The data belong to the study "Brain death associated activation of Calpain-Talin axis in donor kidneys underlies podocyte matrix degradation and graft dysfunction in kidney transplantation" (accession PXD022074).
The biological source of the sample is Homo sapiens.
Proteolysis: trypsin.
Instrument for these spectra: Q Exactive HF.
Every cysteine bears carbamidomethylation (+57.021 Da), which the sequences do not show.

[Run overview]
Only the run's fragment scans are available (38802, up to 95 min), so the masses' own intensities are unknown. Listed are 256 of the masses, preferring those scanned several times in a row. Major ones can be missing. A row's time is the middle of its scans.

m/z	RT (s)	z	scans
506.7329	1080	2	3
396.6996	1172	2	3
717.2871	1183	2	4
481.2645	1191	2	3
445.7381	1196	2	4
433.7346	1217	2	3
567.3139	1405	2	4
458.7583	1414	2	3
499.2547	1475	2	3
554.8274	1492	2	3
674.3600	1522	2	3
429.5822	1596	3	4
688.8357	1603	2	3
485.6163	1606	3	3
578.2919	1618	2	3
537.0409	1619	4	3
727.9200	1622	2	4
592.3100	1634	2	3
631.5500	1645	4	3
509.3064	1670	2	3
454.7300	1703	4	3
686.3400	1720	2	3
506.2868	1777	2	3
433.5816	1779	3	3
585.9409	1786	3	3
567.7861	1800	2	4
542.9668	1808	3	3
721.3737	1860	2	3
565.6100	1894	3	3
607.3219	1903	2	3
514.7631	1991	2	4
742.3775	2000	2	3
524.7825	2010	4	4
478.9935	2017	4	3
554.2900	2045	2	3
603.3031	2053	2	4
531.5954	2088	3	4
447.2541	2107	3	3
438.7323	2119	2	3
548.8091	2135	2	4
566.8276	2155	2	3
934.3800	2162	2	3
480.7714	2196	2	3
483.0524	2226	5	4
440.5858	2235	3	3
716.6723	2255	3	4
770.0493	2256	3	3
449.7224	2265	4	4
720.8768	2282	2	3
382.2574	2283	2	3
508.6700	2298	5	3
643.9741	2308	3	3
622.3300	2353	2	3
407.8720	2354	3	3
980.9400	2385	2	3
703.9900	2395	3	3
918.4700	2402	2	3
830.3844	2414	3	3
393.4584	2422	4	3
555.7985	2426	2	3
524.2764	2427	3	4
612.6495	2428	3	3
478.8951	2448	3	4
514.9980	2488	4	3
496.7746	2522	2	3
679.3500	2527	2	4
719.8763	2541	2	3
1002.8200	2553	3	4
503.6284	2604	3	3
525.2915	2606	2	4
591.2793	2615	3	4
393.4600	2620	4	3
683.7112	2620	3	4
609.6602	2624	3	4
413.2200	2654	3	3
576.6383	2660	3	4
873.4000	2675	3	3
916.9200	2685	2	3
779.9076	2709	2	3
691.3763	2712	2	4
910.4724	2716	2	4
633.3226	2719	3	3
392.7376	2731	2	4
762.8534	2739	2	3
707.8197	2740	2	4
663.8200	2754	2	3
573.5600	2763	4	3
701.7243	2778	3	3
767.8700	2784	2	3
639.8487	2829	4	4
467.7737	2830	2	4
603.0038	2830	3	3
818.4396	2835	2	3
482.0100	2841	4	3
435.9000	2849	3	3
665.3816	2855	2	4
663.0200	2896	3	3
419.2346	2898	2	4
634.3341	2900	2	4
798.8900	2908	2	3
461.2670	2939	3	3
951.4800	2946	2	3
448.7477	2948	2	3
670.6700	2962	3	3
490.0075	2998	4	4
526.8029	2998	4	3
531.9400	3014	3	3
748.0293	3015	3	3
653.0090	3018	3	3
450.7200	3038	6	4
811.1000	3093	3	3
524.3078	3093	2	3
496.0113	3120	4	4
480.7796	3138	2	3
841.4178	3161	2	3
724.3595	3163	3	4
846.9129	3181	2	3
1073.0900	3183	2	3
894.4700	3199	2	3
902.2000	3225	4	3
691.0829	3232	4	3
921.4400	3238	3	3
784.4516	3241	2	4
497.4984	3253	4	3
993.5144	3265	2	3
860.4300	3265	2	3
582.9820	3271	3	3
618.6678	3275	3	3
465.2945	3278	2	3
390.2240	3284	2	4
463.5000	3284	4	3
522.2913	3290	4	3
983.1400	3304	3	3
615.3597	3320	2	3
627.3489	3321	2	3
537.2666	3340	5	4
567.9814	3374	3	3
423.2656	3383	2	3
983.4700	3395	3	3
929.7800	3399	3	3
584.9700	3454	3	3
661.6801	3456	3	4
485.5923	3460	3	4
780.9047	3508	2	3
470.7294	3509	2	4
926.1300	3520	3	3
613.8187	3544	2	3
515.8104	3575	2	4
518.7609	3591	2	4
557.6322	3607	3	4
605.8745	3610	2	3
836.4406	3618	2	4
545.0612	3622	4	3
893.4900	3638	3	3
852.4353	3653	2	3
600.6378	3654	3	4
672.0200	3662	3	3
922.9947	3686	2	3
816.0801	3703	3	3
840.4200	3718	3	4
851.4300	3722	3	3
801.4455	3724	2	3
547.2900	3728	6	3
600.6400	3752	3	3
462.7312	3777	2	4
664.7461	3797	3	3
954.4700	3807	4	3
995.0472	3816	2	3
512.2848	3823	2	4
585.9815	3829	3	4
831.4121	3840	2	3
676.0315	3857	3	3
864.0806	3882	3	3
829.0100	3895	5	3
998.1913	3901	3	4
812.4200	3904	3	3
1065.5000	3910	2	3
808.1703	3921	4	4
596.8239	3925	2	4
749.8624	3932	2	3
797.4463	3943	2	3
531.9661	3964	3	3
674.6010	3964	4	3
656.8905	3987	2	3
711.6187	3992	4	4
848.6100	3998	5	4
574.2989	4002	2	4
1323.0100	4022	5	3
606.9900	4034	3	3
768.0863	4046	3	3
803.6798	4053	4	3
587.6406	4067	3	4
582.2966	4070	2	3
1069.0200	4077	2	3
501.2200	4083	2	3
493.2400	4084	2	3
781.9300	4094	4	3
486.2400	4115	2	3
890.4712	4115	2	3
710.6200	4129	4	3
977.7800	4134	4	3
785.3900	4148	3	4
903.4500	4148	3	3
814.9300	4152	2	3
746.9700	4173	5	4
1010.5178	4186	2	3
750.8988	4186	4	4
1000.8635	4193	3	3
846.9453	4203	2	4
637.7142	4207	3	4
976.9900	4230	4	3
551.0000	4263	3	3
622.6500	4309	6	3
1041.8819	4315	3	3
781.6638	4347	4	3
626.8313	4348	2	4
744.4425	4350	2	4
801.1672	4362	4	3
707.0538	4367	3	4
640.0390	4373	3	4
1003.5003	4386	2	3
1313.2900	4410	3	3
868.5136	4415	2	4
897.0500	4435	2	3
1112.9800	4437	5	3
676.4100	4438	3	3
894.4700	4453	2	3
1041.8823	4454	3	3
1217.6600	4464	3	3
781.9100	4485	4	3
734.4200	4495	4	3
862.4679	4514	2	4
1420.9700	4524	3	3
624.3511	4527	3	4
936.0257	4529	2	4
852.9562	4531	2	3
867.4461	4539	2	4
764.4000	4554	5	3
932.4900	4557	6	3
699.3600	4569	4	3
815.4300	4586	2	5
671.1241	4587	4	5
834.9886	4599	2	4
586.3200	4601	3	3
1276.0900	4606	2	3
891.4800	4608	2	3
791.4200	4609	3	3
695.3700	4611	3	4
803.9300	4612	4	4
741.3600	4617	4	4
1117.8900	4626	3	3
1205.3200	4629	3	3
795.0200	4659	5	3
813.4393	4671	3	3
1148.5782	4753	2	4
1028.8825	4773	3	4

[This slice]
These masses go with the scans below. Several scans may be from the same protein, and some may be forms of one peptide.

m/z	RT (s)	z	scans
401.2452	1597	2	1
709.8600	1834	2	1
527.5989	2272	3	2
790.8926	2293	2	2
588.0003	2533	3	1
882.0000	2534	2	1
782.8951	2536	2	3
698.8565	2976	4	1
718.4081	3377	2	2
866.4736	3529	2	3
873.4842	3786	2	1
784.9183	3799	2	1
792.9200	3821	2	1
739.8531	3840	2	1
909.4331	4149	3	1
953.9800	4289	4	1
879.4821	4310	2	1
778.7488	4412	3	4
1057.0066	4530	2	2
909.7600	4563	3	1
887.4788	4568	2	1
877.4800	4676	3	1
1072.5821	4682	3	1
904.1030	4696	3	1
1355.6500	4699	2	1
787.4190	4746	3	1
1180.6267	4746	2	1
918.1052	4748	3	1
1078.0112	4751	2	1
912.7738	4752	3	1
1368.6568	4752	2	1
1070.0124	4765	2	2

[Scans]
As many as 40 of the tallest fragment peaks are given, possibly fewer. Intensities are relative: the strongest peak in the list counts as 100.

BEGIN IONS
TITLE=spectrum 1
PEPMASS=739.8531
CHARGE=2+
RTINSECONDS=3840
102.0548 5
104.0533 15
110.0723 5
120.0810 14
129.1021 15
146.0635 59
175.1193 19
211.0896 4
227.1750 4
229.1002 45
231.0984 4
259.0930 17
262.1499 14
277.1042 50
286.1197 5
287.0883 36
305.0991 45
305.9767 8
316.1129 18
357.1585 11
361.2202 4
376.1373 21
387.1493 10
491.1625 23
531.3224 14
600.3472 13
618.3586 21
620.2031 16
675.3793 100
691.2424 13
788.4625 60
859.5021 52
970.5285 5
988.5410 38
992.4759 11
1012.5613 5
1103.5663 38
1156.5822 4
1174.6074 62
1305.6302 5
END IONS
Fragment ions: 175.1193 [y1 +R], 262.1499 [y2 +S], 361.2202 [y3 +V], 531.3224 [y5 +GL], 618.3586 [y6 +S], 675.3793 [y7 +G], 788.4625 [y8 +L], 859.5021 [y9 +A], 988.5410 [y10 +E], 1103.5663 [y11 +D], 1174.6074 [y12 +A], 1305.6302 [y13 +M], 305.0991 [b2 +(ac)-MM], 376.1373 [b3 +A], 491.1625 [b4 +D], 620.2031 [b5 +E], 691.2424 [b6 +A], 600.3472 [y6-H2O], 970.5285 [y10-H2O], 1156.5822 [y12-H2O], 287.0883 [b2-H2O], 146.0635 [a1], 277.1042 [a2], 316.1129 [int(ADE)], 387.1493 [int(ADEA)], 102.0548 [E immonium], 104.0533 [M immonium]
Candidates, best first: {"(ac)-MMADEALGSGLVSR": 0.85, "another sequence or form": 0.15}
From: Delta(3,5)-Delta(2,4)-dienoyl-CoA isomerase, mitochondrial (ECH1, Q13011)

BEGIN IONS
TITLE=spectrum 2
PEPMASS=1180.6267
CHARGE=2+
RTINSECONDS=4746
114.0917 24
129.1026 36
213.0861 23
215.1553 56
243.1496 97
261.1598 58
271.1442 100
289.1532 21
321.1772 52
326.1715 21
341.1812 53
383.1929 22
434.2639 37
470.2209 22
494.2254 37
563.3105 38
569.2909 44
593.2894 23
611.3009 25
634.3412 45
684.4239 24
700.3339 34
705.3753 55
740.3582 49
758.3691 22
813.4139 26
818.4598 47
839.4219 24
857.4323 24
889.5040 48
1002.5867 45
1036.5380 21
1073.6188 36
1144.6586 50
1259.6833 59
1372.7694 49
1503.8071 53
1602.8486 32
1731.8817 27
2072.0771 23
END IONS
Fragment ions: 321.1772 [y3 +SSK], 434.2639 [y4 +I], 563.3105 [y5 +E], 634.3412 [y6 +A], 705.3753 [y7 +A], 818.4598 [y8 +L], 889.5040 [y9 +A], 1002.5867 [y10 +L], 1073.6188 [y11 +A], 1144.6586 [y12 +A], 1259.6833 [y13 +D], 1372.7694 [y14 +L], 1503.8071 [y15 +M], 1602.8486 [y16 +V], 2072.0771 [y20], 1036.5380 [y20++], 289.1532 [b2 +(ac)-VF], 758.3691 [b6], 857.4323 [b7 +V], 129.1026 [y1-H2O], 271.1442 [b2-H2O], 740.3582 [b6-H2O], 839.4219 [b7-H2O], 114.0917 [a1], 261.1598 [a2], 213.0861 [int(PD)], 341.1812 [int(PDK)], 470.2209 [int(PDKE)], 569.2909 [int(PDKEV)], 700.3339 [int(PDKEVM)]
Candidates, best first: {"(ac)-VFPDKEVMLDAALALAAEISSK": 0.90}
From: Delta(3,5)-Delta(2,4)-dienoyl-CoA isomerase, mitochondrial (ECH1, Q13011)

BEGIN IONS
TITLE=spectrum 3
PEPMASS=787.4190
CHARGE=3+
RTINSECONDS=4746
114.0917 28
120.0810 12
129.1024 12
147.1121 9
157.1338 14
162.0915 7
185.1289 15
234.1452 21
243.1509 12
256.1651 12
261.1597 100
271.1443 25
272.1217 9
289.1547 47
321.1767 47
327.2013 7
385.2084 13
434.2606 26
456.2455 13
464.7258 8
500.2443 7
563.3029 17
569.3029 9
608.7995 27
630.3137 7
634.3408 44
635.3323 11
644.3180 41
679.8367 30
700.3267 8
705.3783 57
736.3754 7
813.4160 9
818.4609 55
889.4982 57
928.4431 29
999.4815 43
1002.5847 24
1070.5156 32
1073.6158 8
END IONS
The same neutral mass as scan 2, at another charge and at about the same time. The peaks in common include scan 2's y4, y5, y6, y7, y8, y9, y10 and y11.
Fragment ions: 147.1121 [y1 +K], 234.1452 [y2 +S], 321.1767 [y3 +S], 434.2606 [y4 +I], 563.3029 [y5 +E], 634.3408 [y6 +A], 705.3783 [y7 +A], 818.4609 [y8 +L], 889.4982 [y9 +A], 1002.5847 [y10 +L], 1073.6158 [y11 +A], 289.1547 [b2 +(ac)-VF], 608.7995 [b10++], 644.3180 [b11++ +A], 679.8367 [b12++ +A], 736.3754 [b13++ +L], 129.1024 [y1-H2O], 271.1443 [b2-H2O], 114.0917 [a1], 261.1597 [a2], 157.1338 [int(AL-CO)], 185.1289 [int(AL)], 256.1651 [int(AAL)], 272.1217 [int(AAE)], 327.2013 [int(AALA)], 385.2084 [int(LAAE)], 120.0810 [F immonium]
Candidates, best first: {"(ac)-VFPDKEVMLDAALALAAEISSK": 0.70, "another sequence or form": 0.30}
From: Delta(3,5)-Delta(2,4)-dienoyl-CoA isomerase, mitochondrial (ECH1, Q13011), if the peptide is right

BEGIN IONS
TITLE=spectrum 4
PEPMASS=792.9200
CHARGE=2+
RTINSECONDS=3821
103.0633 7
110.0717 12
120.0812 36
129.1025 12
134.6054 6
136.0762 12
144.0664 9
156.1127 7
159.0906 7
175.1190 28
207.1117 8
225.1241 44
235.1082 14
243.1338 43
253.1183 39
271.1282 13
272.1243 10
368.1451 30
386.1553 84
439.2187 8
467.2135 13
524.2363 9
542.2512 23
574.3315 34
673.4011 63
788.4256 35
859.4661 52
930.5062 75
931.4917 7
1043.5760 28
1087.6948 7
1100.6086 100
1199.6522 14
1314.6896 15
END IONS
Fragment ions: 175.1190 [y1 +R], 574.3315 [y5], 673.4011 [y6 +V], 788.4256 [y7 +D], 859.4661 [y8 +A], 930.5062 [y9 +A], 1043.5760 [y10 +L], 1100.6086 [y11 +G], 1314.6896 [y13 +DV], 271.1282 [b2 +(ac)-EV], 386.1553 [b3 +D], 542.2512 [b5 +VG], 253.1183 [b2-H2O], 368.1451 [b3-H2O], 467.2135 [b4-H2O], 524.2363 [b5-H2O], 144.0664 [a1], 243.1338 [a2], 272.1243 [int(DVG)]
Candidates, best first: {"(ac)-EVDVGLAADVGTLQR": 0.30, "another sequence or form": 0.70}
From: Delta(3,5)-Delta(2,4)-dienoyl-CoA isomerase, mitochondrial (ECH1, Q13011), if the peptide is right

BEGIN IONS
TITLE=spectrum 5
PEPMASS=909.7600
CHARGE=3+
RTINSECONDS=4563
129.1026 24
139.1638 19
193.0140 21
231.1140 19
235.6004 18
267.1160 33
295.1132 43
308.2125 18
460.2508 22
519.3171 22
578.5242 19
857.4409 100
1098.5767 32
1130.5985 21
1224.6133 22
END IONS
Fragment ions: 460.2508 [y4], 857.4409 [y8], 1098.5767 [y10 +LQ], 295.1132 [b2 +M(ox)F], 231.1140 [b2-CH4SO], 267.1160 [a2]
Candidates, best first: {"M(ox)FTAGIDLMDMASDILQPKGDDVAR isolated at M+1": 0.45, "M(ox)FTAGIDLMDMASDILQ(deam)PKGDDVAR": 0.10, "another sequence or form": 0.45}
From: Delta(3,5)-Delta(2,4)-dienoyl-CoA isomerase, mitochondrial (ECH1, Q13011), if the peptide is right

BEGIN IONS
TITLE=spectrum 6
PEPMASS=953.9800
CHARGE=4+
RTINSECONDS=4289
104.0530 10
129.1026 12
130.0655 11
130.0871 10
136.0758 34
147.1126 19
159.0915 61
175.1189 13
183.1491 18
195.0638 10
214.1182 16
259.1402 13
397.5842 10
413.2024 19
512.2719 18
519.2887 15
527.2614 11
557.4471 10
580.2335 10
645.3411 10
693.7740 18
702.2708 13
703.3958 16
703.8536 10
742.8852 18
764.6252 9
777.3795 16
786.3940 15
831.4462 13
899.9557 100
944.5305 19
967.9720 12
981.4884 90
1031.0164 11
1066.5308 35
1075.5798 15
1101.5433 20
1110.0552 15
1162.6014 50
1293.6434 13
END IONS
Fragment ions: 147.1126 [y1 +K], 703.3958 [y6], 831.4462 [y7 +Q], 944.5305 [y8 +L], 1075.5798 [y9 +M], 1162.6014 [y10 +S], 1293.6434 [y11 +M], 214.1182 [b2 +VN], 742.8852 [b13++], 786.3940 [b14++ +S], 899.9557 [b16++ +LN], 981.4884 [b17++ +Y], 1031.0164 [b18++ +V], 1066.5308 [b19++ +A], 1110.0552 [b20++ +S], 129.1026 [y1-H2O], 130.0871 [y1-NH3], 777.3795 [b14-H2O++], 1101.5433 [b20-NH3++], 104.0530 [M immonium], 136.0758 [Y immonium], 159.0915 [W immonium]
Candidates, best first: {"VNLLYSRDHSVAESLNYVASWNMSMLQTQDLVK isolated at M+1": 0.85, "VNLLYSRDHSVAESLNYVASWN(deam)MSMLQTQDLVK": 0.05}
From: Delta(3,5)-Delta(2,4)-dienoyl-CoA isomerase, mitochondrial (ECH1, Q13011)

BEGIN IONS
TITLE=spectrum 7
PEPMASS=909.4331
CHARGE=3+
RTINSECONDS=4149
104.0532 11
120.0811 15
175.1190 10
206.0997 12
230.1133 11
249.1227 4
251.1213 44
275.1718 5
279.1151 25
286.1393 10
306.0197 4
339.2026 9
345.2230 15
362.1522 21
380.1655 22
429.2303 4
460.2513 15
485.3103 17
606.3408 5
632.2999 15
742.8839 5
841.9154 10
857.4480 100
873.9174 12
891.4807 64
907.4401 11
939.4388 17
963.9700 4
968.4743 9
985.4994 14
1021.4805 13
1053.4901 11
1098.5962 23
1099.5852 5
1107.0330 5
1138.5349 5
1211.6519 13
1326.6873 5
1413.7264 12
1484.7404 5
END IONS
Fragment ions: 175.1190 [y1 +R], 345.2230 [y3 +VA], 460.2513 [y4 +D], 632.2999 [y6 +GD], 857.4480 [y8 +PK], 429.2303 [y8++], 985.4994 [y9 +Q], 1098.5962 [y10 +L], 1211.6519 [y11 +I], 606.3408 [y11++], 1326.6873 [y12 +D], 1413.7264 [y13 +S], 742.8839 [y14++ +A], 873.9174 [y16++ +DM(ox)], 939.4388 [y17++ +M], 1053.4901 [y19++ +DL], 1138.5349 [y21++ +GI], 279.1151 [b2 +MF], 380.1655 [b3 +T], 968.4743 [y9-NH3], 841.9154 [y16-CH4SO++], 907.4401 [y17-CH4SO++], 362.1522 [b3-H2O], 251.1213 [a2], 230.1133 [int(TAG)], 249.1227 [int(FT)], 286.1393 [int(GID)], 339.2026 [int(LQP)], 104.0532 [M immonium], 120.0811 [F immonium]
Candidates, best first: {"MFTAGIDLMDM(ox)ASDILQPKGDDVAR": 0.90, "MFTAGIDLM(ox)DMASDILQPKGDDVAR": 0.10}
From: Delta(3,5)-Delta(2,4)-dienoyl-CoA isomerase, mitochondrial (ECH1, Q13011)

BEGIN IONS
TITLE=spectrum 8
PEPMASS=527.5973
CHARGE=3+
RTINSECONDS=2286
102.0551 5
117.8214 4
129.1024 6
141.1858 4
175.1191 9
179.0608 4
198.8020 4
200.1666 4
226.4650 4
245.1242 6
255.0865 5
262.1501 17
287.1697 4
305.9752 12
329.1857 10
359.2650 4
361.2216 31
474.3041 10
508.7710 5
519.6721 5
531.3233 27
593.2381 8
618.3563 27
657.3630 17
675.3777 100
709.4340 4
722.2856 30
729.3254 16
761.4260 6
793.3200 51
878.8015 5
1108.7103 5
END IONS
Relative to scan 1, the neutral mass is about 102.08 Da heavier. Recurring here: that scan's y1, y2, y3, y5, y6 and y7. Moved by the same mass: that scan's b4 to 593.2381 (b5 here), b5 to 722.2856 (b6 here), b6 to 793.3200 (b7 here).
Fragment ions: 175.1191 [y1 +R], 262.1501 [y2 +S], 361.2216 [y3 +V], 474.3041 [y4 +L], 531.3233 [y5 +G], 618.3563 [y6 +S], 675.3777 [y7 +G], 593.2381 [b5], 722.2856 [b6 +E], 793.3200 [b7 +A], 245.1242 [y2-NH3], 657.3630 [y7-H2O], 329.1857 [y7-H2O++], 729.3254 [b7-CH4SO], 102.0551 [E immonium]
Candidates, best first: {"KMM(ox)ADEALGSGLVSR": 0.50, "KM(ox)MADEALGSGLVSR": 0.45}
From: Delta(3,5)-Delta(2,4)-dienoyl-CoA isomerase, mitochondrial (ECH1, Q13011)

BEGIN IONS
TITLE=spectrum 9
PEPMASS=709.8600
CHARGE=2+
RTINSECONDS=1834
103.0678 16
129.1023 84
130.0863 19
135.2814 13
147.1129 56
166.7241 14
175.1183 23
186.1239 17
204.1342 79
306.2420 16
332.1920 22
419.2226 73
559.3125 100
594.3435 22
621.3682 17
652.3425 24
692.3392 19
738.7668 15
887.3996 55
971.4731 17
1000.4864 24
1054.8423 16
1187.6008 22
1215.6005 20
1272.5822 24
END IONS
Fragment ions: 147.1129 [y1 +K], 204.1342 [y2 +G], 332.1920 [y4 +GA], 419.2226 [y5 +S], 559.3125 [y11++], 652.3425 [y13++ +AD], 887.3996 [b8], 1000.4864 [b9 +I], 1272.5822 [b13], 129.1023 [y1-H2O], 130.0863 [y1-NH3], 186.1239 [y2-H2O]
Candidates, best first: {"DADCRAVVISGAGK": 0.99}
From: Delta(3,5)-Delta(2,4)-dienoyl-CoA isomerase, mitochondrial (ECH1, Q13011)

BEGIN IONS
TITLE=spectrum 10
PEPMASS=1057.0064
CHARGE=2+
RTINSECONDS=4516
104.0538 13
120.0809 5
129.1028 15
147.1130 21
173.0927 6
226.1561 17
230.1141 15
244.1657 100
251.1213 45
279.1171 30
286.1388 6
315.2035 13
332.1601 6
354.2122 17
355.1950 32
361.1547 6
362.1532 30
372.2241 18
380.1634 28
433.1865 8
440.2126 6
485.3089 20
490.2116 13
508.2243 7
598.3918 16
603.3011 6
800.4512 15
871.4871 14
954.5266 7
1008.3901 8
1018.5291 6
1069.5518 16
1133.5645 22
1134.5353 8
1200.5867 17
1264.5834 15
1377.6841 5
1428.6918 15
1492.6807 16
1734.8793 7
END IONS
Compared with scan 7, this peptide measures about 613.28 Da lighter. Recurring here: that scan's b2 and b3. Moved by the same mass: scan 7's y8 to 244.1657 (y2 here), y9 to 372.2241 (y3 here), y10 to 485.3089 (y4 here), y13 to 800.4512 (y7 here).
Fragment ions: 147.1130 [y1 +K], 244.1657 [y2 +P], 372.2241 [y3 +Q], 485.3089 [y4 +L], 598.3918 [y5 +I], 800.4512 [y7 +SD], 871.4871 [y8 +A], 1018.5291 [y9 +M(ox)], 1133.5645 [y10 +D], 1264.5834 [y11 +M], 1377.6841 [y12 +L], 279.1171 [b2 +MF], 380.1634 [b3 +T], 508.2243 [b5 +AG], 129.1028 [y1-H2O], 226.1561 [y2-H2O], 354.2122 [y3-H2O], 355.1950 [y3-NH3], 954.5266 [y9-CH4SO], 1069.5518 [y10-CH4SO], 1200.5867 [y11-CH4SO], 362.1532 [b3-H2O], 433.1865 [b4-H2O], 490.2116 [b5-H2O], 603.3011 [b6-H2O], 251.1213 [a2], 173.0927 [int(TA)], 230.1141 [int(TAG)], 286.1388 [int(GID)], 104.0538 [M immonium], 120.0809 [F immonium]
Candidates, best first: {"MFTAGIDLMDM(ox)ASDILQPK": 0.98}
From: Delta(3,5)-Delta(2,4)-dienoyl-CoA isomerase, mitochondrial (ECH1, Q13011)

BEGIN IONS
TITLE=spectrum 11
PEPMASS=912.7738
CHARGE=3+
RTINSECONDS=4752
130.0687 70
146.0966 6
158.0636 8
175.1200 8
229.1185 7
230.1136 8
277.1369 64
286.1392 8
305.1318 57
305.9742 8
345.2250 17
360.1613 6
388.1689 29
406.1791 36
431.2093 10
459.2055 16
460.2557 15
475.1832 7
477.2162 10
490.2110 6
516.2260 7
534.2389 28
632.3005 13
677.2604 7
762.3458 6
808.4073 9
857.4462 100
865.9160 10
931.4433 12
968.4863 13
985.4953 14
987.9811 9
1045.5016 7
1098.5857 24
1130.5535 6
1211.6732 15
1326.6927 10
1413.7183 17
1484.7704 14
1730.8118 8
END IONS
Relative to scan 7, the neutral mass is about 10.02 Da heavier. Shared peaks include scan 7's y4, y6, y8, y9, y10, y11, y12 and y13.
Fragment ions: 175.1200 [y1 +R], 345.2250 [y3 +VA], 460.2557 [y4 +D], 632.3005 [y6 +GD], 857.4462 [y8 +PK], 985.4953 [y9 +Q], 1098.5857 [y10 +L], 1211.6732 [y11 +I], 1326.6927 [y12 +D], 1413.7183 [y13 +S], 1484.7704 [y14 +A], 808.4073 [y15++ +M], 1730.8118 [y16 +D], 865.9160 [y16++], 931.4433 [y17++ +M], 987.9811 [y18++ +L], 1045.5016 [y19++ +D], 1130.5535 [y21++ +GI], 158.0636 [b1 +(+26)-M], 305.1318 [b2 +F], 406.1791 [b3 +T], 477.2162 [b4 +A], 534.2389 [b5 +G], 762.3458 [b7 +ID], 968.4863 [y9-NH3], 388.1689 [b3-H2O], 459.2055 [b4-H2O], 516.2260 [b5-H2O], 130.0687 [a1], 277.1369 [a2], 229.1185 [int(ID)], 230.1136 [int(TAG)], 286.1392 [int(GID)], 360.1613 [int(DLM)], 475.1832 [int(DLMD)]
Candidates, best first: {"(+26)-MFTAGIDLMDMASDILQPKGDDVAR": 0.90}
From: Delta(3,5)-Delta(2,4)-dienoyl-CoA isomerase, mitochondrial (ECH1, Q13011)

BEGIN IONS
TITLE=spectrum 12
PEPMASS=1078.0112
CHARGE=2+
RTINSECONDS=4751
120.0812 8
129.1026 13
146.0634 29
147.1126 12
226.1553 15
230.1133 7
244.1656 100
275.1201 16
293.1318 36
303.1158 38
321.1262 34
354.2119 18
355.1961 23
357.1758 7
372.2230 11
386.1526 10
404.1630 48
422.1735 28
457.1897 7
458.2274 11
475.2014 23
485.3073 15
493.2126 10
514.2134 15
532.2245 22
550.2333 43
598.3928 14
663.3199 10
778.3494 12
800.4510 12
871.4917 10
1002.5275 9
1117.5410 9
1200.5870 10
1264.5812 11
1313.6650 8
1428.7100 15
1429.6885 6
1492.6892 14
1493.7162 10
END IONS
Relative to scan 10, the neutral mass is about 42.01 Da heavier. Shared peaks include scan 10's y1, y2, y3, y4, y5, y7, y8 and y11. Shifted by that mass: that scan's b2 to 321.1262, b3 to 422.1735, b5 to 550.2333.
Fragment ions: 147.1126 [y1 +K], 244.1656 [y2 +P], 372.2230 [y3 +Q], 485.3073 [y4 +L], 598.3928 [y5 +I], 800.4510 [y7 +SD], 871.4917 [y8 +A], 1002.5275 [y9 +M], 1117.5410 [y10 +D], 1264.5812 [y11 +M(ox)], 1492.6892 [y13 +DL], 321.1262 [b2 +(ac)-MF], 422.1735 [b3 +T], 493.2126 [b4 +A], 550.2333 [b5 +G], 663.3199 [b6 +I], 778.3494 [b7 +D], 129.1026 [y1-H2O], 226.1553 [y2-H2O], 354.2119 [y3-H2O], 355.1961 [y3-NH3], 1200.5870 [y11-CH4SO], 1428.7100 [y13-CH4SO], 303.1158 [b2-H2O], 404.1630 [b3-H2O], 475.2014 [b4-H2O], 532.2245 [b5-H2O], 146.0634 [a1], 293.1318 [a2], 230.1133 [int(TAG)], 357.1758 [int(AGID)], 120.0812 [F immonium]
Candidates, best first: {"(ac)-MFTAGIDLM(ox)DMASDILQPK": 0.85, "another sequence or form": 0.15}
From: Delta(3,5)-Delta(2,4)-dienoyl-CoA isomerase, mitochondrial (ECH1, Q13011)

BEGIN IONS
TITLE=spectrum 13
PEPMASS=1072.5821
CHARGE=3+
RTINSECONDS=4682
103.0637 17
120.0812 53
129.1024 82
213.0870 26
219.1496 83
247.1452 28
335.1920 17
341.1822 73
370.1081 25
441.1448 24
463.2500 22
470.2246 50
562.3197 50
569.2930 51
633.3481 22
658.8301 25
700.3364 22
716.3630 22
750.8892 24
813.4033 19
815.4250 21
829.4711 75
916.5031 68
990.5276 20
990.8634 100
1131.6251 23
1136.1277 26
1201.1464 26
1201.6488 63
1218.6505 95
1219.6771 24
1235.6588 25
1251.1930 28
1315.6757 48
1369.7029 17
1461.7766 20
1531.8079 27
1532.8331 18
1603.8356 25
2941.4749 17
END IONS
Fragment ions: 335.1920 [y3 +STK], 463.2500 [y4 +Q], 562.3197 [y5 +V], 633.3481 [y6 +A], 829.4711 [y8 +PV], 916.5031 [y9 +S], 1131.6251 [y11 +SK], 1218.6505 [y12 +S], 1531.8079 [y15 +AEI], 1201.1464 [y24++], 247.1452 [b2 +VF], 716.3630 [b6], 815.4250 [b7 +V], 658.8301 [b12++], 750.8892 [b14++ +LA], 129.1024 [y1-H2O], 1201.6488 [y12-NH3], 990.5276 [b19-H2O++], 219.1496 [a2], 213.0870 [int(PD)], 341.1822 [int(PDK)], 470.2246 [int(PDKE)], 569.2930 [int(PDKEV)], 120.0812 [F immonium]
Candidates, best first: {"VFPDKEVMLDAALALAAEISSKSPVAVQSTK": 0.90}
From: Delta(3,5)-Delta(2,4)-dienoyl-CoA isomerase, mitochondrial (ECH1, Q13011)

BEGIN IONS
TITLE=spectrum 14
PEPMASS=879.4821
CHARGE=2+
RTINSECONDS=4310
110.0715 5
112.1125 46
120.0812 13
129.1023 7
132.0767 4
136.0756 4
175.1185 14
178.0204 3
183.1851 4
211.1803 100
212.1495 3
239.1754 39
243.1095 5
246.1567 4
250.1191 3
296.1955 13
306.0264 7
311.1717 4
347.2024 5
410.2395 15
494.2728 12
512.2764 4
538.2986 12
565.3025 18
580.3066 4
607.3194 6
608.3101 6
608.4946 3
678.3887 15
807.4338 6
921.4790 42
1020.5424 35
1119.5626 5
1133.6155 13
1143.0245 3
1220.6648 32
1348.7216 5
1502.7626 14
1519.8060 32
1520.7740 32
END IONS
Fragment ions: 175.1185 [y1 +R], 246.1567 [y2 +A], 347.2024 [y3 +T], 494.2728 [y4 +F], 565.3025 [y5 +A], 678.3887 [y6 +L], 807.4338 [y7 +E], 921.4790 [y8 +N], 1020.5424 [y9 +V], 1133.6155 [y10 +L], 1220.6648 [y11 +S], 1348.7216 [y12 +Q], 1519.8060 [y14 +GN], 239.1754 [b2 +(+26)-VI], 296.1955 [b3 +G], 410.2395 [b4 +N], 538.2986 [b5 +Q], 1502.7626 [y14-NH3], 607.3194 [b6-H2O], 608.3101 [b6-NH3], 211.1803 [a2], 243.1095 [int(NQ)], 120.0812 [F immonium]
Candidates, best first: {"(+26)-VIGNQSLVNELAFTAR": 0.80, "another sequence or form": 0.20}
From: Delta(3,5)-Delta(2,4)-dienoyl-CoA isomerase, mitochondrial (ECH1, Q13011), if the peptide is right

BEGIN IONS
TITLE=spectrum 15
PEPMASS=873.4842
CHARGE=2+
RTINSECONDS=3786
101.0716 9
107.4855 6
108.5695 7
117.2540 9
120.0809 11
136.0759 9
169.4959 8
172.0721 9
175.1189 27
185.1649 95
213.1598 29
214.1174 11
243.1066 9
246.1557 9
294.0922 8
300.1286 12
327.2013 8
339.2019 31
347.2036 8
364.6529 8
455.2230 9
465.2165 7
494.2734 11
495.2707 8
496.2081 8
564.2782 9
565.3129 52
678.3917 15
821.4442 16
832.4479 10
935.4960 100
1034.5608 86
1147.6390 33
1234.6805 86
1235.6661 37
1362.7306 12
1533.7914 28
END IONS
Fragment ions: 175.1189 [y1 +R], 246.1557 [y2 +A], 347.2036 [y3 +T], 494.2734 [y4 +F], 565.3129 [y5 +A], 678.3917 [y6 +L], 821.4442 [y7 +E(me)], 935.4960 [y8 +N], 1034.5608 [y9 +V], 1147.6390 [y10 +L], 1234.6805 [y11 +S], 1362.7306 [y12 +Q], 1533.7914 [y14 +GN], 213.1598 [b2 +VI], 1235.6661 [b12-NH3], 185.1649 [a2], 172.0721 [int(GN)], 214.1174 [int(VN)], 243.1066 [int(NQ)], 300.1286 [int(GNQ)], 327.2013 [int(LVN)], 101.0716 [Q immonium], 120.0809 [F immonium]
Candidates, best first: {"VIGNQSLVNE(me)LAFTAR": 0.90}
From: Delta(3,5)-Delta(2,4)-dienoyl-CoA isomerase, mitochondrial (ECH1, Q13011)

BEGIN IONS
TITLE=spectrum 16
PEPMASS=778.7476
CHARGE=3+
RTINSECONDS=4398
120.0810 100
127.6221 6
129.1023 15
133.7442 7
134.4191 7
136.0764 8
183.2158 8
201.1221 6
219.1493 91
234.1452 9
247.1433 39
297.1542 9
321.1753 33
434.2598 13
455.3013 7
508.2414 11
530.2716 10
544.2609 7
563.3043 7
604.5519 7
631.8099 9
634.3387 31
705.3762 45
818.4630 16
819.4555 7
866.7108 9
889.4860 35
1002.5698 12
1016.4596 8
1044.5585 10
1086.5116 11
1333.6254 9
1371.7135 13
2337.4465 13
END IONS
Relative to scan 2, this peptide measures about 26.02 Da lighter. The peaks in common include scan 2's y3, y4, y5, y6, y7, y8, y9 and y10.
Fragment ions: 234.1452 [y2 +SK], 321.1753 [y3 +S], 434.2598 [y4 +I], 563.3043 [y5 +E], 634.3387 [y6 +A], 705.3762 [y7 +A], 818.4630 [y8 +L], 889.4860 [y9 +A], 1002.5698 [y10 +L], 1044.5585 [y20++], 247.1433 [b2 +VF], 129.1023 [y1-H2O], 219.1493 [a2], 201.1221 [int(IS)], 120.0810 [F immonium]
Candidates, best first: {"VFPDKEVM(ox)LDAALALAAEISSK": 0.90}
From: Delta(3,5)-Delta(2,4)-dienoyl-CoA isomerase, mitochondrial (ECH1, Q13011)

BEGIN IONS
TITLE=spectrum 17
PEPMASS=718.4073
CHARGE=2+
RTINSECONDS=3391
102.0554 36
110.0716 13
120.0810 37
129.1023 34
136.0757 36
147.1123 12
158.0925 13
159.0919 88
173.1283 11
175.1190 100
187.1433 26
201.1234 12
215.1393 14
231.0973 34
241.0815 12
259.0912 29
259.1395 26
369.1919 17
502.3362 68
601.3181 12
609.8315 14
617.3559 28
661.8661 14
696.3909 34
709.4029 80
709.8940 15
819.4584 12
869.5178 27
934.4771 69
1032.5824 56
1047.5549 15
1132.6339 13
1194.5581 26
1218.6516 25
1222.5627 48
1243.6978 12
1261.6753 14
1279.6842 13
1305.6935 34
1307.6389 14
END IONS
Fragment ions: 175.1190 [y1 +R], 502.3362 [y4 +IIT], 617.3559 [y5 +D], 661.8661 [y10++], 201.1234 [b2 +IS], 819.4584 [b6], 934.4771 [b7 +D], 1047.5549 [b8 +I], 1261.6753 [b10 +IT], 158.0925 [y1-NH3], 259.1395 [y2-NH3], 869.5178 [y7-NH3], 1032.5824 [y8-NH3], 1218.6516 [y9-NH3], 609.8315 [y9-NH3++], 1305.6935 [y10-NH3], 369.1919 [b3-H2O], 1243.6978 [b10-H2O], 173.1283 [a2], 709.4029 [precursor-H2O++], 709.8940 [precursor-NH3++], 187.1433 [int(IT-CO)], 215.1393 [int(IT)], 136.0757 [Y immonium], 159.0919 [W immonium]
Candidates, best first: {"ISWYLRDIITR": 0.99}
From: Delta(3,5)-Delta(2,4)-dienoyl-CoA isomerase, mitochondrial (ECH1, Q13011)

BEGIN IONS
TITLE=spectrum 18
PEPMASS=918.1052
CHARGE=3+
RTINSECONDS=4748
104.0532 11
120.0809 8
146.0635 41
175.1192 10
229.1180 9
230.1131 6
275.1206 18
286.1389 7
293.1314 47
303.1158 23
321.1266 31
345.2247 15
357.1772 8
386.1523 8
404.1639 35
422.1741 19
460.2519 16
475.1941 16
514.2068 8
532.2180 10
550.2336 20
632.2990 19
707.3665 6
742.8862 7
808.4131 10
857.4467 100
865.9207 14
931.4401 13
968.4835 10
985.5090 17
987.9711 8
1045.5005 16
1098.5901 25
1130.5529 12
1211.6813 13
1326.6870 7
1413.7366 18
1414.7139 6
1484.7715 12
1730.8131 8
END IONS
Relative to scan 11, the neutral mass is about 15.99 Da heavier. The peaks in common include scan 11's y12, y13, y14, y15++, y16++, y17++, y19++ and y21++. Moved by the same mass: that scan's b2 to 321.1266, b3 to 422.1741, b5 to 550.2336.
Fragment ions: 175.1192 [y1 +R], 345.2247 [y3 +VA], 460.2519 [y4 +D], 632.2990 [y6 +GD], 857.4467 [y8 +PK], 985.5090 [y9 +Q], 1098.5901 [y10 +L], 1211.6813 [y11 +I], 1326.6870 [y12 +D], 1413.7366 [y13 +S], 707.3665 [y13++], 1484.7715 [y14 +A], 742.8862 [y14++], 808.4131 [y15++ +M], 865.9207 [y16++ +D], 931.4401 [y17++ +M], 1045.5005 [y19++ +DL], 1130.5529 [y21++ +GI], 321.1266 [b2 +(ac)-MF], 422.1741 [b3 +T], 550.2336 [b5 +AG], 968.4835 [y9-NH3], 303.1158 [b2-H2O], 404.1639 [b3-H2O], 475.1941 [b4-H2O], 532.2180 [b5-H2O], 146.0635 [a1], 293.1314 [a2], 229.1180 [int(ID)], 230.1131 [int(TAG)], 286.1389 [int(GID)], 357.1772 [int(AGID)], 104.0532 [M immonium], 120.0809 [F immonium]
Candidates, best first: {"(ac)-MFTAGIDLMDMASDILQPKGDDVAR": 0.90}
From: Delta(3,5)-Delta(2,4)-dienoyl-CoA isomerase, mitochondrial (ECH1, Q13011)

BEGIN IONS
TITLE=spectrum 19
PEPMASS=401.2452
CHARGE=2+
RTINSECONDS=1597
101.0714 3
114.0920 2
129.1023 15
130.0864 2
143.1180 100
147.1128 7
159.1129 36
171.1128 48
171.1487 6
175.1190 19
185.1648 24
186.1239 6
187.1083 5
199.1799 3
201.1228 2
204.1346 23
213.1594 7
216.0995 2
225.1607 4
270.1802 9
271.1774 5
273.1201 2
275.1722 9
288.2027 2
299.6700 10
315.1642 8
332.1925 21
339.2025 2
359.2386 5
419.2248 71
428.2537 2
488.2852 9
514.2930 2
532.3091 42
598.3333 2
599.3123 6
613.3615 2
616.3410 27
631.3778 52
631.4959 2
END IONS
Compared with scan 9, this peptide measures about 617.23 Da lighter. Shared peaks include scan 9's y1, y2, y4 and y5.
Fragment ions: 147.1128 [y1 +K], 204.1346 [y2 +G], 275.1722 [y3 +A], 332.1925 [y4 +G], 419.2248 [y5 +S], 532.3091 [y6 +I], 631.3778 [y7 +V], 171.1128 [b2 +AV], 270.1802 [b3 +V], 129.1023 [y1-H2O], 130.0864 [y1-NH3], 186.1239 [y2-H2O], 187.1083 [y2-NH3], 315.1642 [y4-NH3], 514.2930 [y6-H2O], 613.3615 [y7-H2O], 143.1180 [a2], 185.1648 [int(VI-CO)], 201.1228 [int(IS)], 213.1594 [int(VI)], 216.0995 [int(SGA)], 273.1201 [int(SGAG)]
Candidates, best first: {"AVVISGAGK": 0.99}
From: Delta(3,5)-Delta(2,4)-dienoyl-CoA isomerase, mitochondrial (ECH1, Q13011)

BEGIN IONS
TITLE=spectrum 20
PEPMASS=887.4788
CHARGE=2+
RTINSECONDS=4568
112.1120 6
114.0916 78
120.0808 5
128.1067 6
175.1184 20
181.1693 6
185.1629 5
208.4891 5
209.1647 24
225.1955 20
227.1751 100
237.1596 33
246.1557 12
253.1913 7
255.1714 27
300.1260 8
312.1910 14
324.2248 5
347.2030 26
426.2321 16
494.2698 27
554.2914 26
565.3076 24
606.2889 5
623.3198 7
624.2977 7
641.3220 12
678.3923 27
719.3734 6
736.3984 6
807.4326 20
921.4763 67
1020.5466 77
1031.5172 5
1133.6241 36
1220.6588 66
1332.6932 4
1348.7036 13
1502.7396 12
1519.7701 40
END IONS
Relative to scan 15, this peptide measures about 27.99 Da heavier. The peaks in common include scan 15's y1, y2, y3, y4, y5 and y6.
Fragment ions: 175.1184 [y1 +R], 246.1557 [y2 +A], 347.2030 [y3 +T], 494.2698 [y4 +F], 565.3076 [y5 +A], 678.3923 [y6 +L], 807.4326 [y7 +E], 921.4763 [y8 +N], 1020.5466 [y9 +V], 1133.6241 [y10 +L], 1220.6588 [y11 +S], 1519.7701 [y14 +GNQ], 255.1714 [b2 +(ac)-VI], 312.1910 [b3 +G], 426.2321 [b4 +N], 554.2914 [b5 +Q], 641.3220 [b6 +S], 237.1596 [b2-H2O], 623.3198 [b6-H2O], 624.2977 [b6-NH3], 736.3984 [b7-H2O], 114.0916 [a1], 227.1751 [a2], 120.0808 [F immonium]
Candidates, best first: {"(ac)-VIGNQSLVNELAFTAR": 0.80, "another sequence or form": 0.20}
From: Delta(3,5)-Delta(2,4)-dienoyl-CoA isomerase, mitochondrial (ECH1, Q13011), if the peptide is right

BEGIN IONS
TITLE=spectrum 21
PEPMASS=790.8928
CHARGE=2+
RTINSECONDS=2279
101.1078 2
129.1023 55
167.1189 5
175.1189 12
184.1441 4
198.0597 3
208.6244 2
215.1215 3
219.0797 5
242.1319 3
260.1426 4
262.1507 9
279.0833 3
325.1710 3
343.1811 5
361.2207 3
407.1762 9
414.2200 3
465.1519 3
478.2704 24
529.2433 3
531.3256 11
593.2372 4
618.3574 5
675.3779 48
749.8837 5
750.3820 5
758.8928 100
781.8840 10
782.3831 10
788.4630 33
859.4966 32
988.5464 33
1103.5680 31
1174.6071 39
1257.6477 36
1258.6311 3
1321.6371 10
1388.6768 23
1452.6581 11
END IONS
Against scan 1, this peptide measures about 102.08 Da heavier. The peaks in common include scan 1's y5, y6, y7, y8, y9, y10, y11 and y12. Shifted by that mass: that scan's b2 to 407.1762 (b3 here), b4 to 593.2372 (b5 here).
Fragment ions: 175.1189 [y1 +R], 262.1507 [y2 +S], 361.2207 [y3 +V], 531.3256 [y5 +GL], 618.3574 [y6 +S], 675.3779 [y7 +G], 788.4630 [y8 +L], 859.4966 [y9 +A], 988.5464 [y10 +E], 1103.5680 [y11 +D], 1174.6071 [y12 +A], 1321.6371 [y13 +M(ox)], 260.1426 [b2 +KM], 407.1762 [b3 +M(ox)], 593.2372 [b5 +AD], 1257.6477 [y13-CH4SO], 1388.6768 [y14-CH4SO], 242.1319 [b2-H2O], 343.1811 [b3-CH4SO], 414.2200 [b4-CH4SO], 529.2433 [b5-CH4SO], 101.1078 [a1], 758.8928 [precursor-CH4SO++], 781.8840 [precursor-H2O++], 782.3831 [precursor-NH3++], 219.0797 [int(M(ox)A)], 279.0833 [int(MM(ox))]
Candidates, best first: {"KMM(ox)ADEALGSGLVSR": 0.99}
From: Delta(3,5)-Delta(2,4)-dienoyl-CoA isomerase, mitochondrial (ECH1, Q13011)

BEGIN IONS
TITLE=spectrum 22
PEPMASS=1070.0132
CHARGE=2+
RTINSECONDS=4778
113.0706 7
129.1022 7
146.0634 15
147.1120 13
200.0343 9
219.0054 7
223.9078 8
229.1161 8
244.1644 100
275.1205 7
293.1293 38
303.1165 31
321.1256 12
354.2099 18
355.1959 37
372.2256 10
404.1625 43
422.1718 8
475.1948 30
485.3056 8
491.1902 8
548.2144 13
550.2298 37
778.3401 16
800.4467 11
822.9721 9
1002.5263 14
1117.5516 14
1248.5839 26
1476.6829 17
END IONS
Relative to scan 10, this peptide measures about 26.01 Da heavier. Recurring here: scan 10's y1, y2, y3, y4 and y7.
Fragment ions: 147.1120 [y1 +K], 244.1644 [y2 +P], 372.2256 [y3 +Q], 485.3056 [y4 +L], 800.4467 [y7 +SDI], 1002.5263 [y9 +MA], 1117.5516 [y10 +D], 1248.5839 [y11 +M], 321.1256 [b2 +(+26)-M(ox)F], 422.1718 [b3 +T], 550.2298 [b5 +AG], 778.3401 [b7 +ID], 129.1022 [y1-H2O], 354.2099 [y3-H2O], 355.1959 [y3-NH3], 303.1165 [b2-H2O], 404.1625 [b3-H2O], 475.1948 [b4-H2O], 146.0634 [a1], 293.1293 [a2], 229.1161 [int(ID)]
Candidates, best first: {"(+26)-M(ox)FTAGIDLMDMASDILQPK": 0.90}
From: Delta(3,5)-Delta(2,4)-dienoyl-CoA isomerase, mitochondrial (ECH1, Q13011)

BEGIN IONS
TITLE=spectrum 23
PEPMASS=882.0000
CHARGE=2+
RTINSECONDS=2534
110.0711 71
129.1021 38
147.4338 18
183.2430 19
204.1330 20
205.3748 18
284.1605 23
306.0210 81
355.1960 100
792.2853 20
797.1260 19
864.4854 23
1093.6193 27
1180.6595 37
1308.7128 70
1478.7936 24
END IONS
Fragment ions: 864.4854 [y7], 1093.6193 [y9 +TK], 1180.6595 [y10 +S], 1308.7128 [y11 +Q], 1478.7936 [y13 +AV], 284.1605 [b3 +SPV], 355.1960 [b4 +A]
Candidates, best first: {"SPVAVQSTKVNLLYSR isolated at M+1": 0.90}
From: Delta(3,5)-Delta(2,4)-dienoyl-CoA isomerase, mitochondrial (ECH1, Q13011)

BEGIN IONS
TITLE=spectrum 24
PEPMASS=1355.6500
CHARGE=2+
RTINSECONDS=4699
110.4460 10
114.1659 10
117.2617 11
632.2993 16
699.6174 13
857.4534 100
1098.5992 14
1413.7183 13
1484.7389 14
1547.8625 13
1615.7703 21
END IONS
Relative to scan 7, the neutral mass is about 15.99 Da lighter. Recurring here: that scan's y6, y8, y10 and y13.
Fragment ions: 632.2993 [y6], 857.4534 [y8 +PK], 1098.5992 [y10 +LQ], 1413.7183 [y13 +SDI]
Candidates, best first: {"MFTAGIDLMDMASDILQPKGDDVAR": 0.60, "another sequence or form": 0.40}
From: Delta(3,5)-Delta(2,4)-dienoyl-CoA isomerase, mitochondrial (ECH1, Q13011), if the peptide is right

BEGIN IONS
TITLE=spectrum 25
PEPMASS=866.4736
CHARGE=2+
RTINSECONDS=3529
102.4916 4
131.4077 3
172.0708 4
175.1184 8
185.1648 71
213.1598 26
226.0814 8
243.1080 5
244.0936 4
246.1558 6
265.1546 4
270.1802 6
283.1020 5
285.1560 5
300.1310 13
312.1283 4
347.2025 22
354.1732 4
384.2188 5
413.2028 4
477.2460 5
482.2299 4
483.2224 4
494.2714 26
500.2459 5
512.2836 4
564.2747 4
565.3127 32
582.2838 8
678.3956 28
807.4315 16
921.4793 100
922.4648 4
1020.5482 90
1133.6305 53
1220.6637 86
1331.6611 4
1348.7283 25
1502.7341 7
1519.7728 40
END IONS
Compared with scan 15, this peptide measures about 14.02 Da lighter. The peaks in common include that scan's b2, y1, y2, y3, y4, y5 and y6. Moved by the same mass: that scan's y7 to 807.4315, y8 to 921.4793, y9 to 1020.5482, y10 to 1133.6305, y11 to 1220.6637.
Fragment ions: 175.1184 [y1 +R], 246.1558 [y2 +A], 347.2025 [y3 +T], 494.2714 [y4 +F], 565.3127 [y5 +A], 678.3956 [y6 +L], 807.4315 [y7 +E], 921.4793 [y8 +N], 1020.5482 [y9 +V], 1133.6305 [y10 +L], 1220.6637 [y11 +S], 1348.7283 [y12 +Q], 1519.7728 [y14 +GN], 213.1598 [b2 +VI], 270.1802 [b3 +G], 384.2188 [b4 +N], 512.2836 [b5 +Q], 477.2460 [y4-NH3], 582.2838 [b6-NH3], 185.1648 [a2], 172.0708 [int(GN)], 226.0814 [int(NE-H2O)], 243.1080 [int(NQ)], 244.0936 [int(NE)], 285.1560 [int(IGN)], 300.1310 [int(GNQ)]
Candidates, best first: {"VIGNQSLVNELAFTAR": 0.99}
From: Delta(3,5)-Delta(2,4)-dienoyl-CoA isomerase, mitochondrial (ECH1, Q13011)

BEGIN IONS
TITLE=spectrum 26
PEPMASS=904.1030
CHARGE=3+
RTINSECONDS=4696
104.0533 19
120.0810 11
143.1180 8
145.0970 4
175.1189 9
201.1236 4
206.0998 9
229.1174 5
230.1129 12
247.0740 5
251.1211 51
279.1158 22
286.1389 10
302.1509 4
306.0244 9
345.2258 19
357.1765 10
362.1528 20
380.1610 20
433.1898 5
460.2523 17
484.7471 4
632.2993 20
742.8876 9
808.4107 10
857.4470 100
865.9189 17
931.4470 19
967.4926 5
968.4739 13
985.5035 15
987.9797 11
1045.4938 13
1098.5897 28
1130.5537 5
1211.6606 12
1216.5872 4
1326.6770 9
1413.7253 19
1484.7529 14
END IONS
Compared with scan 7, this peptide measures about 15.99 Da lighter. The peaks in common include that scan's y6, y8, y9, y10, y11, y12, y13 and y14++. Moved by the same mass, divided by the ion's charge: that scan's y16++ to 865.9189, y17++ to 931.4470, y19++ to 1045.4938, y21++ to 1130.5537.
Fragment ions: 175.1189 [y1 +R], 345.2258 [y3 +VA], 460.2523 [y4 +D], 632.2993 [y6 +GD], 857.4470 [y8 +PK], 985.5035 [y9 +Q], 1098.5897 [y10 +L], 1211.6606 [y11 +I], 1326.6770 [y12 +D], 1413.7253 [y13 +S], 1484.7529 [y14 +A], 742.8876 [y14++], 808.4107 [y15++ +M], 865.9189 [y16++ +D], 931.4470 [y17++ +M], 987.9797 [y18++ +L], 1045.4938 [y19++ +D], 1130.5537 [y21++ +GI], 1216.5872 [y23++ +TA], 279.1158 [b2 +MF], 380.1610 [b3 +T], 967.4926 [y9-H2O], 968.4739 [y9-NH3], 484.7471 [y9-NH3++], 362.1528 [b3-H2O], 433.1898 [b4-H2O], 251.1211 [a2], 201.1236 [int(ID-CO)], 229.1174 [int(ID)], 230.1129 [int(TAG)], 247.0740 [int(MD)], 286.1389 [int(GID)], 357.1765 [int(AGID)], 104.0533 [M immonium], 120.0810 [F immonium]
Candidates, best first: {"MFTAGIDLMDMASDILQPKGDDVAR": 0.99}
From: Delta(3,5)-Delta(2,4)-dienoyl-CoA isomerase, mitochondrial (ECH1, Q13011)

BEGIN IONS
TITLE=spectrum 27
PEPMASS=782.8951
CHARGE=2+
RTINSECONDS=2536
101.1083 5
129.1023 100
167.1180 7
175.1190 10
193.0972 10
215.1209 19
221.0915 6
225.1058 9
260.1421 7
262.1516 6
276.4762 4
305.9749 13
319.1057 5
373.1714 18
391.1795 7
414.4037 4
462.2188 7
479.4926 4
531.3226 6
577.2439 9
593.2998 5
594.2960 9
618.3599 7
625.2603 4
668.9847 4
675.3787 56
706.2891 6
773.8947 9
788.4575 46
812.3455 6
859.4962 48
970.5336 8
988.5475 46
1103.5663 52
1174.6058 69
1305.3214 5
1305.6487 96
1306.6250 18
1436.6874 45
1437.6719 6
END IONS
Relative to scan 21, this peptide measures about 16.00 Da lighter. Shared peaks include scan 21's y5, y6, y7, y8, y9, y10, y11 and y12. Moved by the same mass: that scan's b3 to 391.1795, b5 to 577.2439, y13 to 1305.6487.
Fragment ions: 175.1190 [y1 +R], 262.1516 [y2 +S], 531.3226 [y5 +GLV], 618.3599 [y6 +S], 675.3787 [y7 +G], 788.4575 [y8 +L], 859.4962 [y9 +A], 988.5475 [y10 +E], 1103.5663 [y11 +D], 1174.6058 [y12 +A], 1305.6487 [y13 +M], 1436.6874 [y14 +M], 260.1421 [b2 +KM], 391.1795 [b3 +M], 462.2188 [b4 +A], 577.2439 [b5 +D], 706.2891 [b6 +E], 970.5336 [y10-H2O], 373.1714 [b3-H2O], 101.1083 [a1], 773.8947 [precursor-H2O++]
Candidates, best first: {"KMMADEALGSGLVSR": 0.99}
From: Delta(3,5)-Delta(2,4)-dienoyl-CoA isomerase, mitochondrial (ECH1, Q13011)

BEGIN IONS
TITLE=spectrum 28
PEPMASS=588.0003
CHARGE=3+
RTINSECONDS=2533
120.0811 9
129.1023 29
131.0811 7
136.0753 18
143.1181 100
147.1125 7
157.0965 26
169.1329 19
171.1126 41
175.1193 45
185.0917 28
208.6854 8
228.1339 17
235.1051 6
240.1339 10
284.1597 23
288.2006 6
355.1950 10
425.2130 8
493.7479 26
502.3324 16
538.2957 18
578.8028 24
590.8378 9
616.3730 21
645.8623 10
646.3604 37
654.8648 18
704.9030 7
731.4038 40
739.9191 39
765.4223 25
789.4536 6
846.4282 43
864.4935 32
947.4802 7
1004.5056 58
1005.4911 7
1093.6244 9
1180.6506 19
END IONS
Fragment ions: 175.1193 [y1 +R], 425.2130 [y3 +YS], 538.2957 [y4 +L], 765.4223 [y6 +NL], 864.4935 [y7 +V], 1093.6244 [y9 +TK], 1180.6506 [y10 +S], 590.8378 [y10++], 654.8648 [y11++ +Q], 739.9191 [y13++ +AV], 789.4536 [y14++ +V], 185.0917 [b2 +SP], 284.1597 [b3 +V], 355.1950 [b4 +A], 645.8623 [y11-H2O++], 646.3604 [y11-NH3++], 731.4038 [y13-NH3++], 157.0965 [a2], 136.0753 [Y immonium]
Candidates, best first: {"SPVAVQSTKVNLLYSR": 0.99}
From: Delta(3,5)-Delta(2,4)-dienoyl-CoA isomerase, mitochondrial (ECH1, Q13011)
Looks chimeric with: GLGTDDNTLIR [z=2] - 171.1126 [b2], 228.1339 [b3], 288.2006 [y2], 502.3324 [y4], 616.3730 [y5], 846.4282 [y7], 947.4802 [y8]

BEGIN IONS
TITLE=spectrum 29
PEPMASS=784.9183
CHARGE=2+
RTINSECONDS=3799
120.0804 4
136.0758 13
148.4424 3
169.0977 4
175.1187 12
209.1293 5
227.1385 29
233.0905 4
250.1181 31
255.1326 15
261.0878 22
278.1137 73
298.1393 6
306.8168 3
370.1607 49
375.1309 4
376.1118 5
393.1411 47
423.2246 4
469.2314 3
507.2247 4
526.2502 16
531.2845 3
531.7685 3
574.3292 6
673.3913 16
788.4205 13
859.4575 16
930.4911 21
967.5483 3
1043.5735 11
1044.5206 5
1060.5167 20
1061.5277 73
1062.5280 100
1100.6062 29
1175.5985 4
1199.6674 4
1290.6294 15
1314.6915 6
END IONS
Fragment ions: 175.1187 [y1 +R], 574.3292 [y5], 673.3913 [y6 +V], 788.4205 [y7 +D], 859.4575 [y8 +A], 930.4911 [y9 +A], 1043.5735 [y10 +L], 1100.6062 [y11 +G], 1199.6674 [y12 +V], 1314.6915 [y13 +D], 255.1326 [b2 +(+26)-EV], 370.1607 [b3 +D], 469.2314 [b4 +V], 526.2502 [b5 +G], 227.1385 [a2]
Candidates, best first: {"(+26)-EVDVGLAADVGTLQR": 0.90}
From: Delta(3,5)-Delta(2,4)-dienoyl-CoA isomerase, mitochondrial (ECH1, Q13011)

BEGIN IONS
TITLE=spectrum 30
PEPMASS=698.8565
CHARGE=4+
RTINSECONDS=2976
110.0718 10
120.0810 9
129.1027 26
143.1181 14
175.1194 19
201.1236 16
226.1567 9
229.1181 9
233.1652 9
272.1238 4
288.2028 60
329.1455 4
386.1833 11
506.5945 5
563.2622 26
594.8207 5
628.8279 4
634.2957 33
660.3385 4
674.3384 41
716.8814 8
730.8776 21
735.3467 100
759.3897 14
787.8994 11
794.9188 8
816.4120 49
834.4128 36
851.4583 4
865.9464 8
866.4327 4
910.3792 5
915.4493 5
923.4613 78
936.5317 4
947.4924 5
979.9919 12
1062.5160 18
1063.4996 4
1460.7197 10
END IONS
Fragment ions: 175.1194 [y1 +R], 288.2028 [y2 +I], 563.2622 [y4 +CD], 634.2957 [y5 +A], 735.3467 [y6 +T], 834.4128 [y7 +V], 947.4924 [y8 +L], 1062.5160 [y9 +D], 386.1833 [b3 +CPK], 936.5317 [b9], 674.3384 [b13++], 730.8776 [b14++ +I], 759.3897 [b15++ +G], 506.5945 [b15+++], 787.8994 [b16++ +G], 816.4120 [b17++ +G], 865.9464 [b18++ +V], 923.4613 [b19++ +D], 979.9919 [b20++ +L], 201.1236 [int(VT)], 226.1567 [int(PK)], 229.1181 [int(DL)], 272.1238 [int(GVD)], 329.1455 [int(GGVD)], 110.0718 [H immonium]
Candidates, best first: {"CPKPVIAAVHGGCIGGGVDLVTACDIR": 0.99}
From: Delta(3,5)-Delta(2,4)-dienoyl-CoA isomerase, mitochondrial (ECH1, Q13011)

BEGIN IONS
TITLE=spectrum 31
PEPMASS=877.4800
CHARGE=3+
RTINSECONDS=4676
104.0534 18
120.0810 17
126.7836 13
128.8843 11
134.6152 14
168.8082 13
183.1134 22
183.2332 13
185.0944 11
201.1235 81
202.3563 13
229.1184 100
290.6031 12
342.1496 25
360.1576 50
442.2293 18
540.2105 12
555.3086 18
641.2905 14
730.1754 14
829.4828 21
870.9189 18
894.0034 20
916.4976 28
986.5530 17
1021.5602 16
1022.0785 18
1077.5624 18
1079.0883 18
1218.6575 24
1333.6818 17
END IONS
Fragment ions: 829.4828 [y8], 916.4976 [y9 +S], 1218.6575 [y12 +SSK], 894.0034 [y18++], 1021.5602 [y21++ +AAL], 1079.0883 [y22++ +D], 229.1184 [b2 +EV], 360.1576 [b3 +M], 342.1496 [b3-H2O], 641.2905 [b6-H2O], 201.1235 [a2], 104.0534 [M immonium]
Candidates, best first: {"EVMLDAALALAAEISSKSPVAVQSTK isolated at M+1": 0.90}
From: Delta(3,5)-Delta(2,4)-dienoyl-CoA isomerase, mitochondrial (ECH1, Q13011)

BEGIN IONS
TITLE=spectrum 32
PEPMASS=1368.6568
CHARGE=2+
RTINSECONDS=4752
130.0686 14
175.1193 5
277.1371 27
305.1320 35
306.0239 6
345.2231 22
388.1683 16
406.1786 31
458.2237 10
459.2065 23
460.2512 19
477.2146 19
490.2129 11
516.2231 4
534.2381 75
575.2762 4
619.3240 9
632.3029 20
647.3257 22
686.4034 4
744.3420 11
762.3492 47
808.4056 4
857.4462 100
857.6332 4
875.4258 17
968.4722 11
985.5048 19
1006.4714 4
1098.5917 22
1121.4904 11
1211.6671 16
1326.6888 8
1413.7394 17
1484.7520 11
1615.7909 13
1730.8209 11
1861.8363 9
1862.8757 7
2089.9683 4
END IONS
The same neutral mass as scan 11, in a different charge state and at about the same time. Recurring here: that scan's y9, y10, y11, y12, y13, y14, y15++ and y16.
Fragment ions: 175.1193 [y1 +R], 345.2231 [y3 +VA], 460.2512 [y4 +D], 575.2762 [y5 +D], 632.3029 [y6 +G], 857.4462 [y8 +PK], 985.5048 [y9 +Q], 1098.5917 [y10 +L], 1211.6671 [y11 +I], 1326.6888 [y12 +D], 1413.7394 [y13 +S], 1484.7520 [y14 +A], 1615.7909 [y15 +M], 808.4056 [y15++], 1730.8209 [y16 +D], 2089.9683 [y19 +DLM], 305.1320 [b2 +(+26)-MF], 406.1786 [b3 +T], 477.2146 [b4 +A], 534.2381 [b5 +G], 647.3257 [b6 +I], 762.3492 [b7 +D], 875.4258 [b8 +L], 1006.4714 [b9 +M], 1121.4904 [b10 +D], 968.4722 [y9-NH3], 388.1683 [b3-H2O], 459.2065 [b4-H2O], 516.2231 [b5-H2O], 744.3420 [b7-H2O], 1861.8363 [b17-H2O], 130.0686 [a1], 277.1371 [a2], 619.3240 [a6]
Candidates, best first: {"(+26)-MFTAGIDLMDMASDILQPKGDDVAR": 0.90}
From: Delta(3,5)-Delta(2,4)-dienoyl-CoA isomerase, mitochondrial (ECH1, Q13011)

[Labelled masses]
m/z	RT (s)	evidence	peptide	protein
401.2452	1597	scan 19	AVVISGAGK	ECH1
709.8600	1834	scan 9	DADCRAVVISGAGK	ECH1
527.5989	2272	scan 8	KMM(ox)ADEALGSGLVSR (site uncertain)	ECH1
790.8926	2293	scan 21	KMM(ox)ADEALGSGLVSR	ECH1
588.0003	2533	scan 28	SPVAVQSTKVNLLYSR	ECH1
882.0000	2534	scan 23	SPVAVQSTKVNLLYSR isolated at M+1	ECH1
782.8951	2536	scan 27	KMMADEALGSGLVSR	ECH1
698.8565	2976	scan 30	CPKPVIAAVHGGCIGGGVDLVTACDIR	ECH1
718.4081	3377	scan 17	ISWYLRDIITR	ECH1
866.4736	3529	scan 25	VIGNQSLVNELAFTAR	ECH1
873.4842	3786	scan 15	VIGNQSLVNE(me)LAFTAR	ECH1
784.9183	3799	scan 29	(+26)-EVDVGLAADVGTLQR	ECH1
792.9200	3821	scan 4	(ac)-EVDVGLAADVGTLQR (only a guess)	ECH1, if the peptide is right
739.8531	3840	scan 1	(ac)-MMADEALGSGLVSR	ECH1
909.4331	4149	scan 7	MFTAGIDLMDM(ox)ASDILQPKGDDVAR (site uncertain)	ECH1
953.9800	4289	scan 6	VNLLYSRDHSVAESLNYVASWNMSMLQTQDLVK isolated at M+1	ECH1
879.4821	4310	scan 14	(+26)-VIGNQSLVNELAFTAR (uncertain)	ECH1, if the peptide is right
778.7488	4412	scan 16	VFPDKEVM(ox)LDAALALAAEISSK	ECH1
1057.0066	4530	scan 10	MFTAGIDLMDM(ox)ASDILQPK	ECH1
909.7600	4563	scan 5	M(ox)FTAGIDLMDMASDILQPKGDDVAR isolated at M+1 (only a guess)	ECH1, if the peptide is right
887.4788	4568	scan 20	(ac)-VIGNQSLVNELAFTAR (uncertain)	ECH1, if the peptide is right
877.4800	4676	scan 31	EVMLDAALALAAEISSKSPVAVQSTK isolated at M+1	ECH1
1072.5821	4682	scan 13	VFPDKEVMLDAALALAAEISSKSPVAVQSTK	ECH1
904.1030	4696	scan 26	MFTAGIDLMDMASDILQPKGDDVAR	ECH1
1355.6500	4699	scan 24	MFTAGIDLMDMASDILQPKGDDVAR (uncertain)	ECH1, if the peptide is right
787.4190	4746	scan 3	(ac)-VFPDKEVMLDAALALAAEISSK (uncertain)	ECH1, if the peptide is right
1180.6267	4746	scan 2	(ac)-VFPDKEVMLDAALALAAEISSK	ECH1
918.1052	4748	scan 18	(ac)-MFTAGIDLMDMASDILQPKGDDVAR	ECH1
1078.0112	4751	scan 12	(ac)-MFTAGIDLM(ox)DMASDILQPK	ECH1
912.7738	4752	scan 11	(+26)-MFTAGIDLMDMASDILQPKGDDVAR	ECH1
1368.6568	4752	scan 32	(+26)-MFTAGIDLMDMASDILQPKGDDVAR	ECH1
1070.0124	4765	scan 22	(+26)-M(ox)FTAGIDLMDMASDILQPK	ECH1

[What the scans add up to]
- Scans 1, 2, 6, 7, 8, 9, 10, 11, 12, 13, 15, 16, 17, 18, 19, 21, 22, 23, 25, 26, 27, 28, 29, 30, 31 and 32: 15 peptides of Delta(3,5)-Delta(2,4)-dienoyl-CoA isomerase, mitochondrial (ECH1, Q13011). These scans cover residues 99-148, 159-185, 197-211 and 215-309 of its 328 residues. Scans 3, 4, 5, 14, 20 and 24 may belong here too.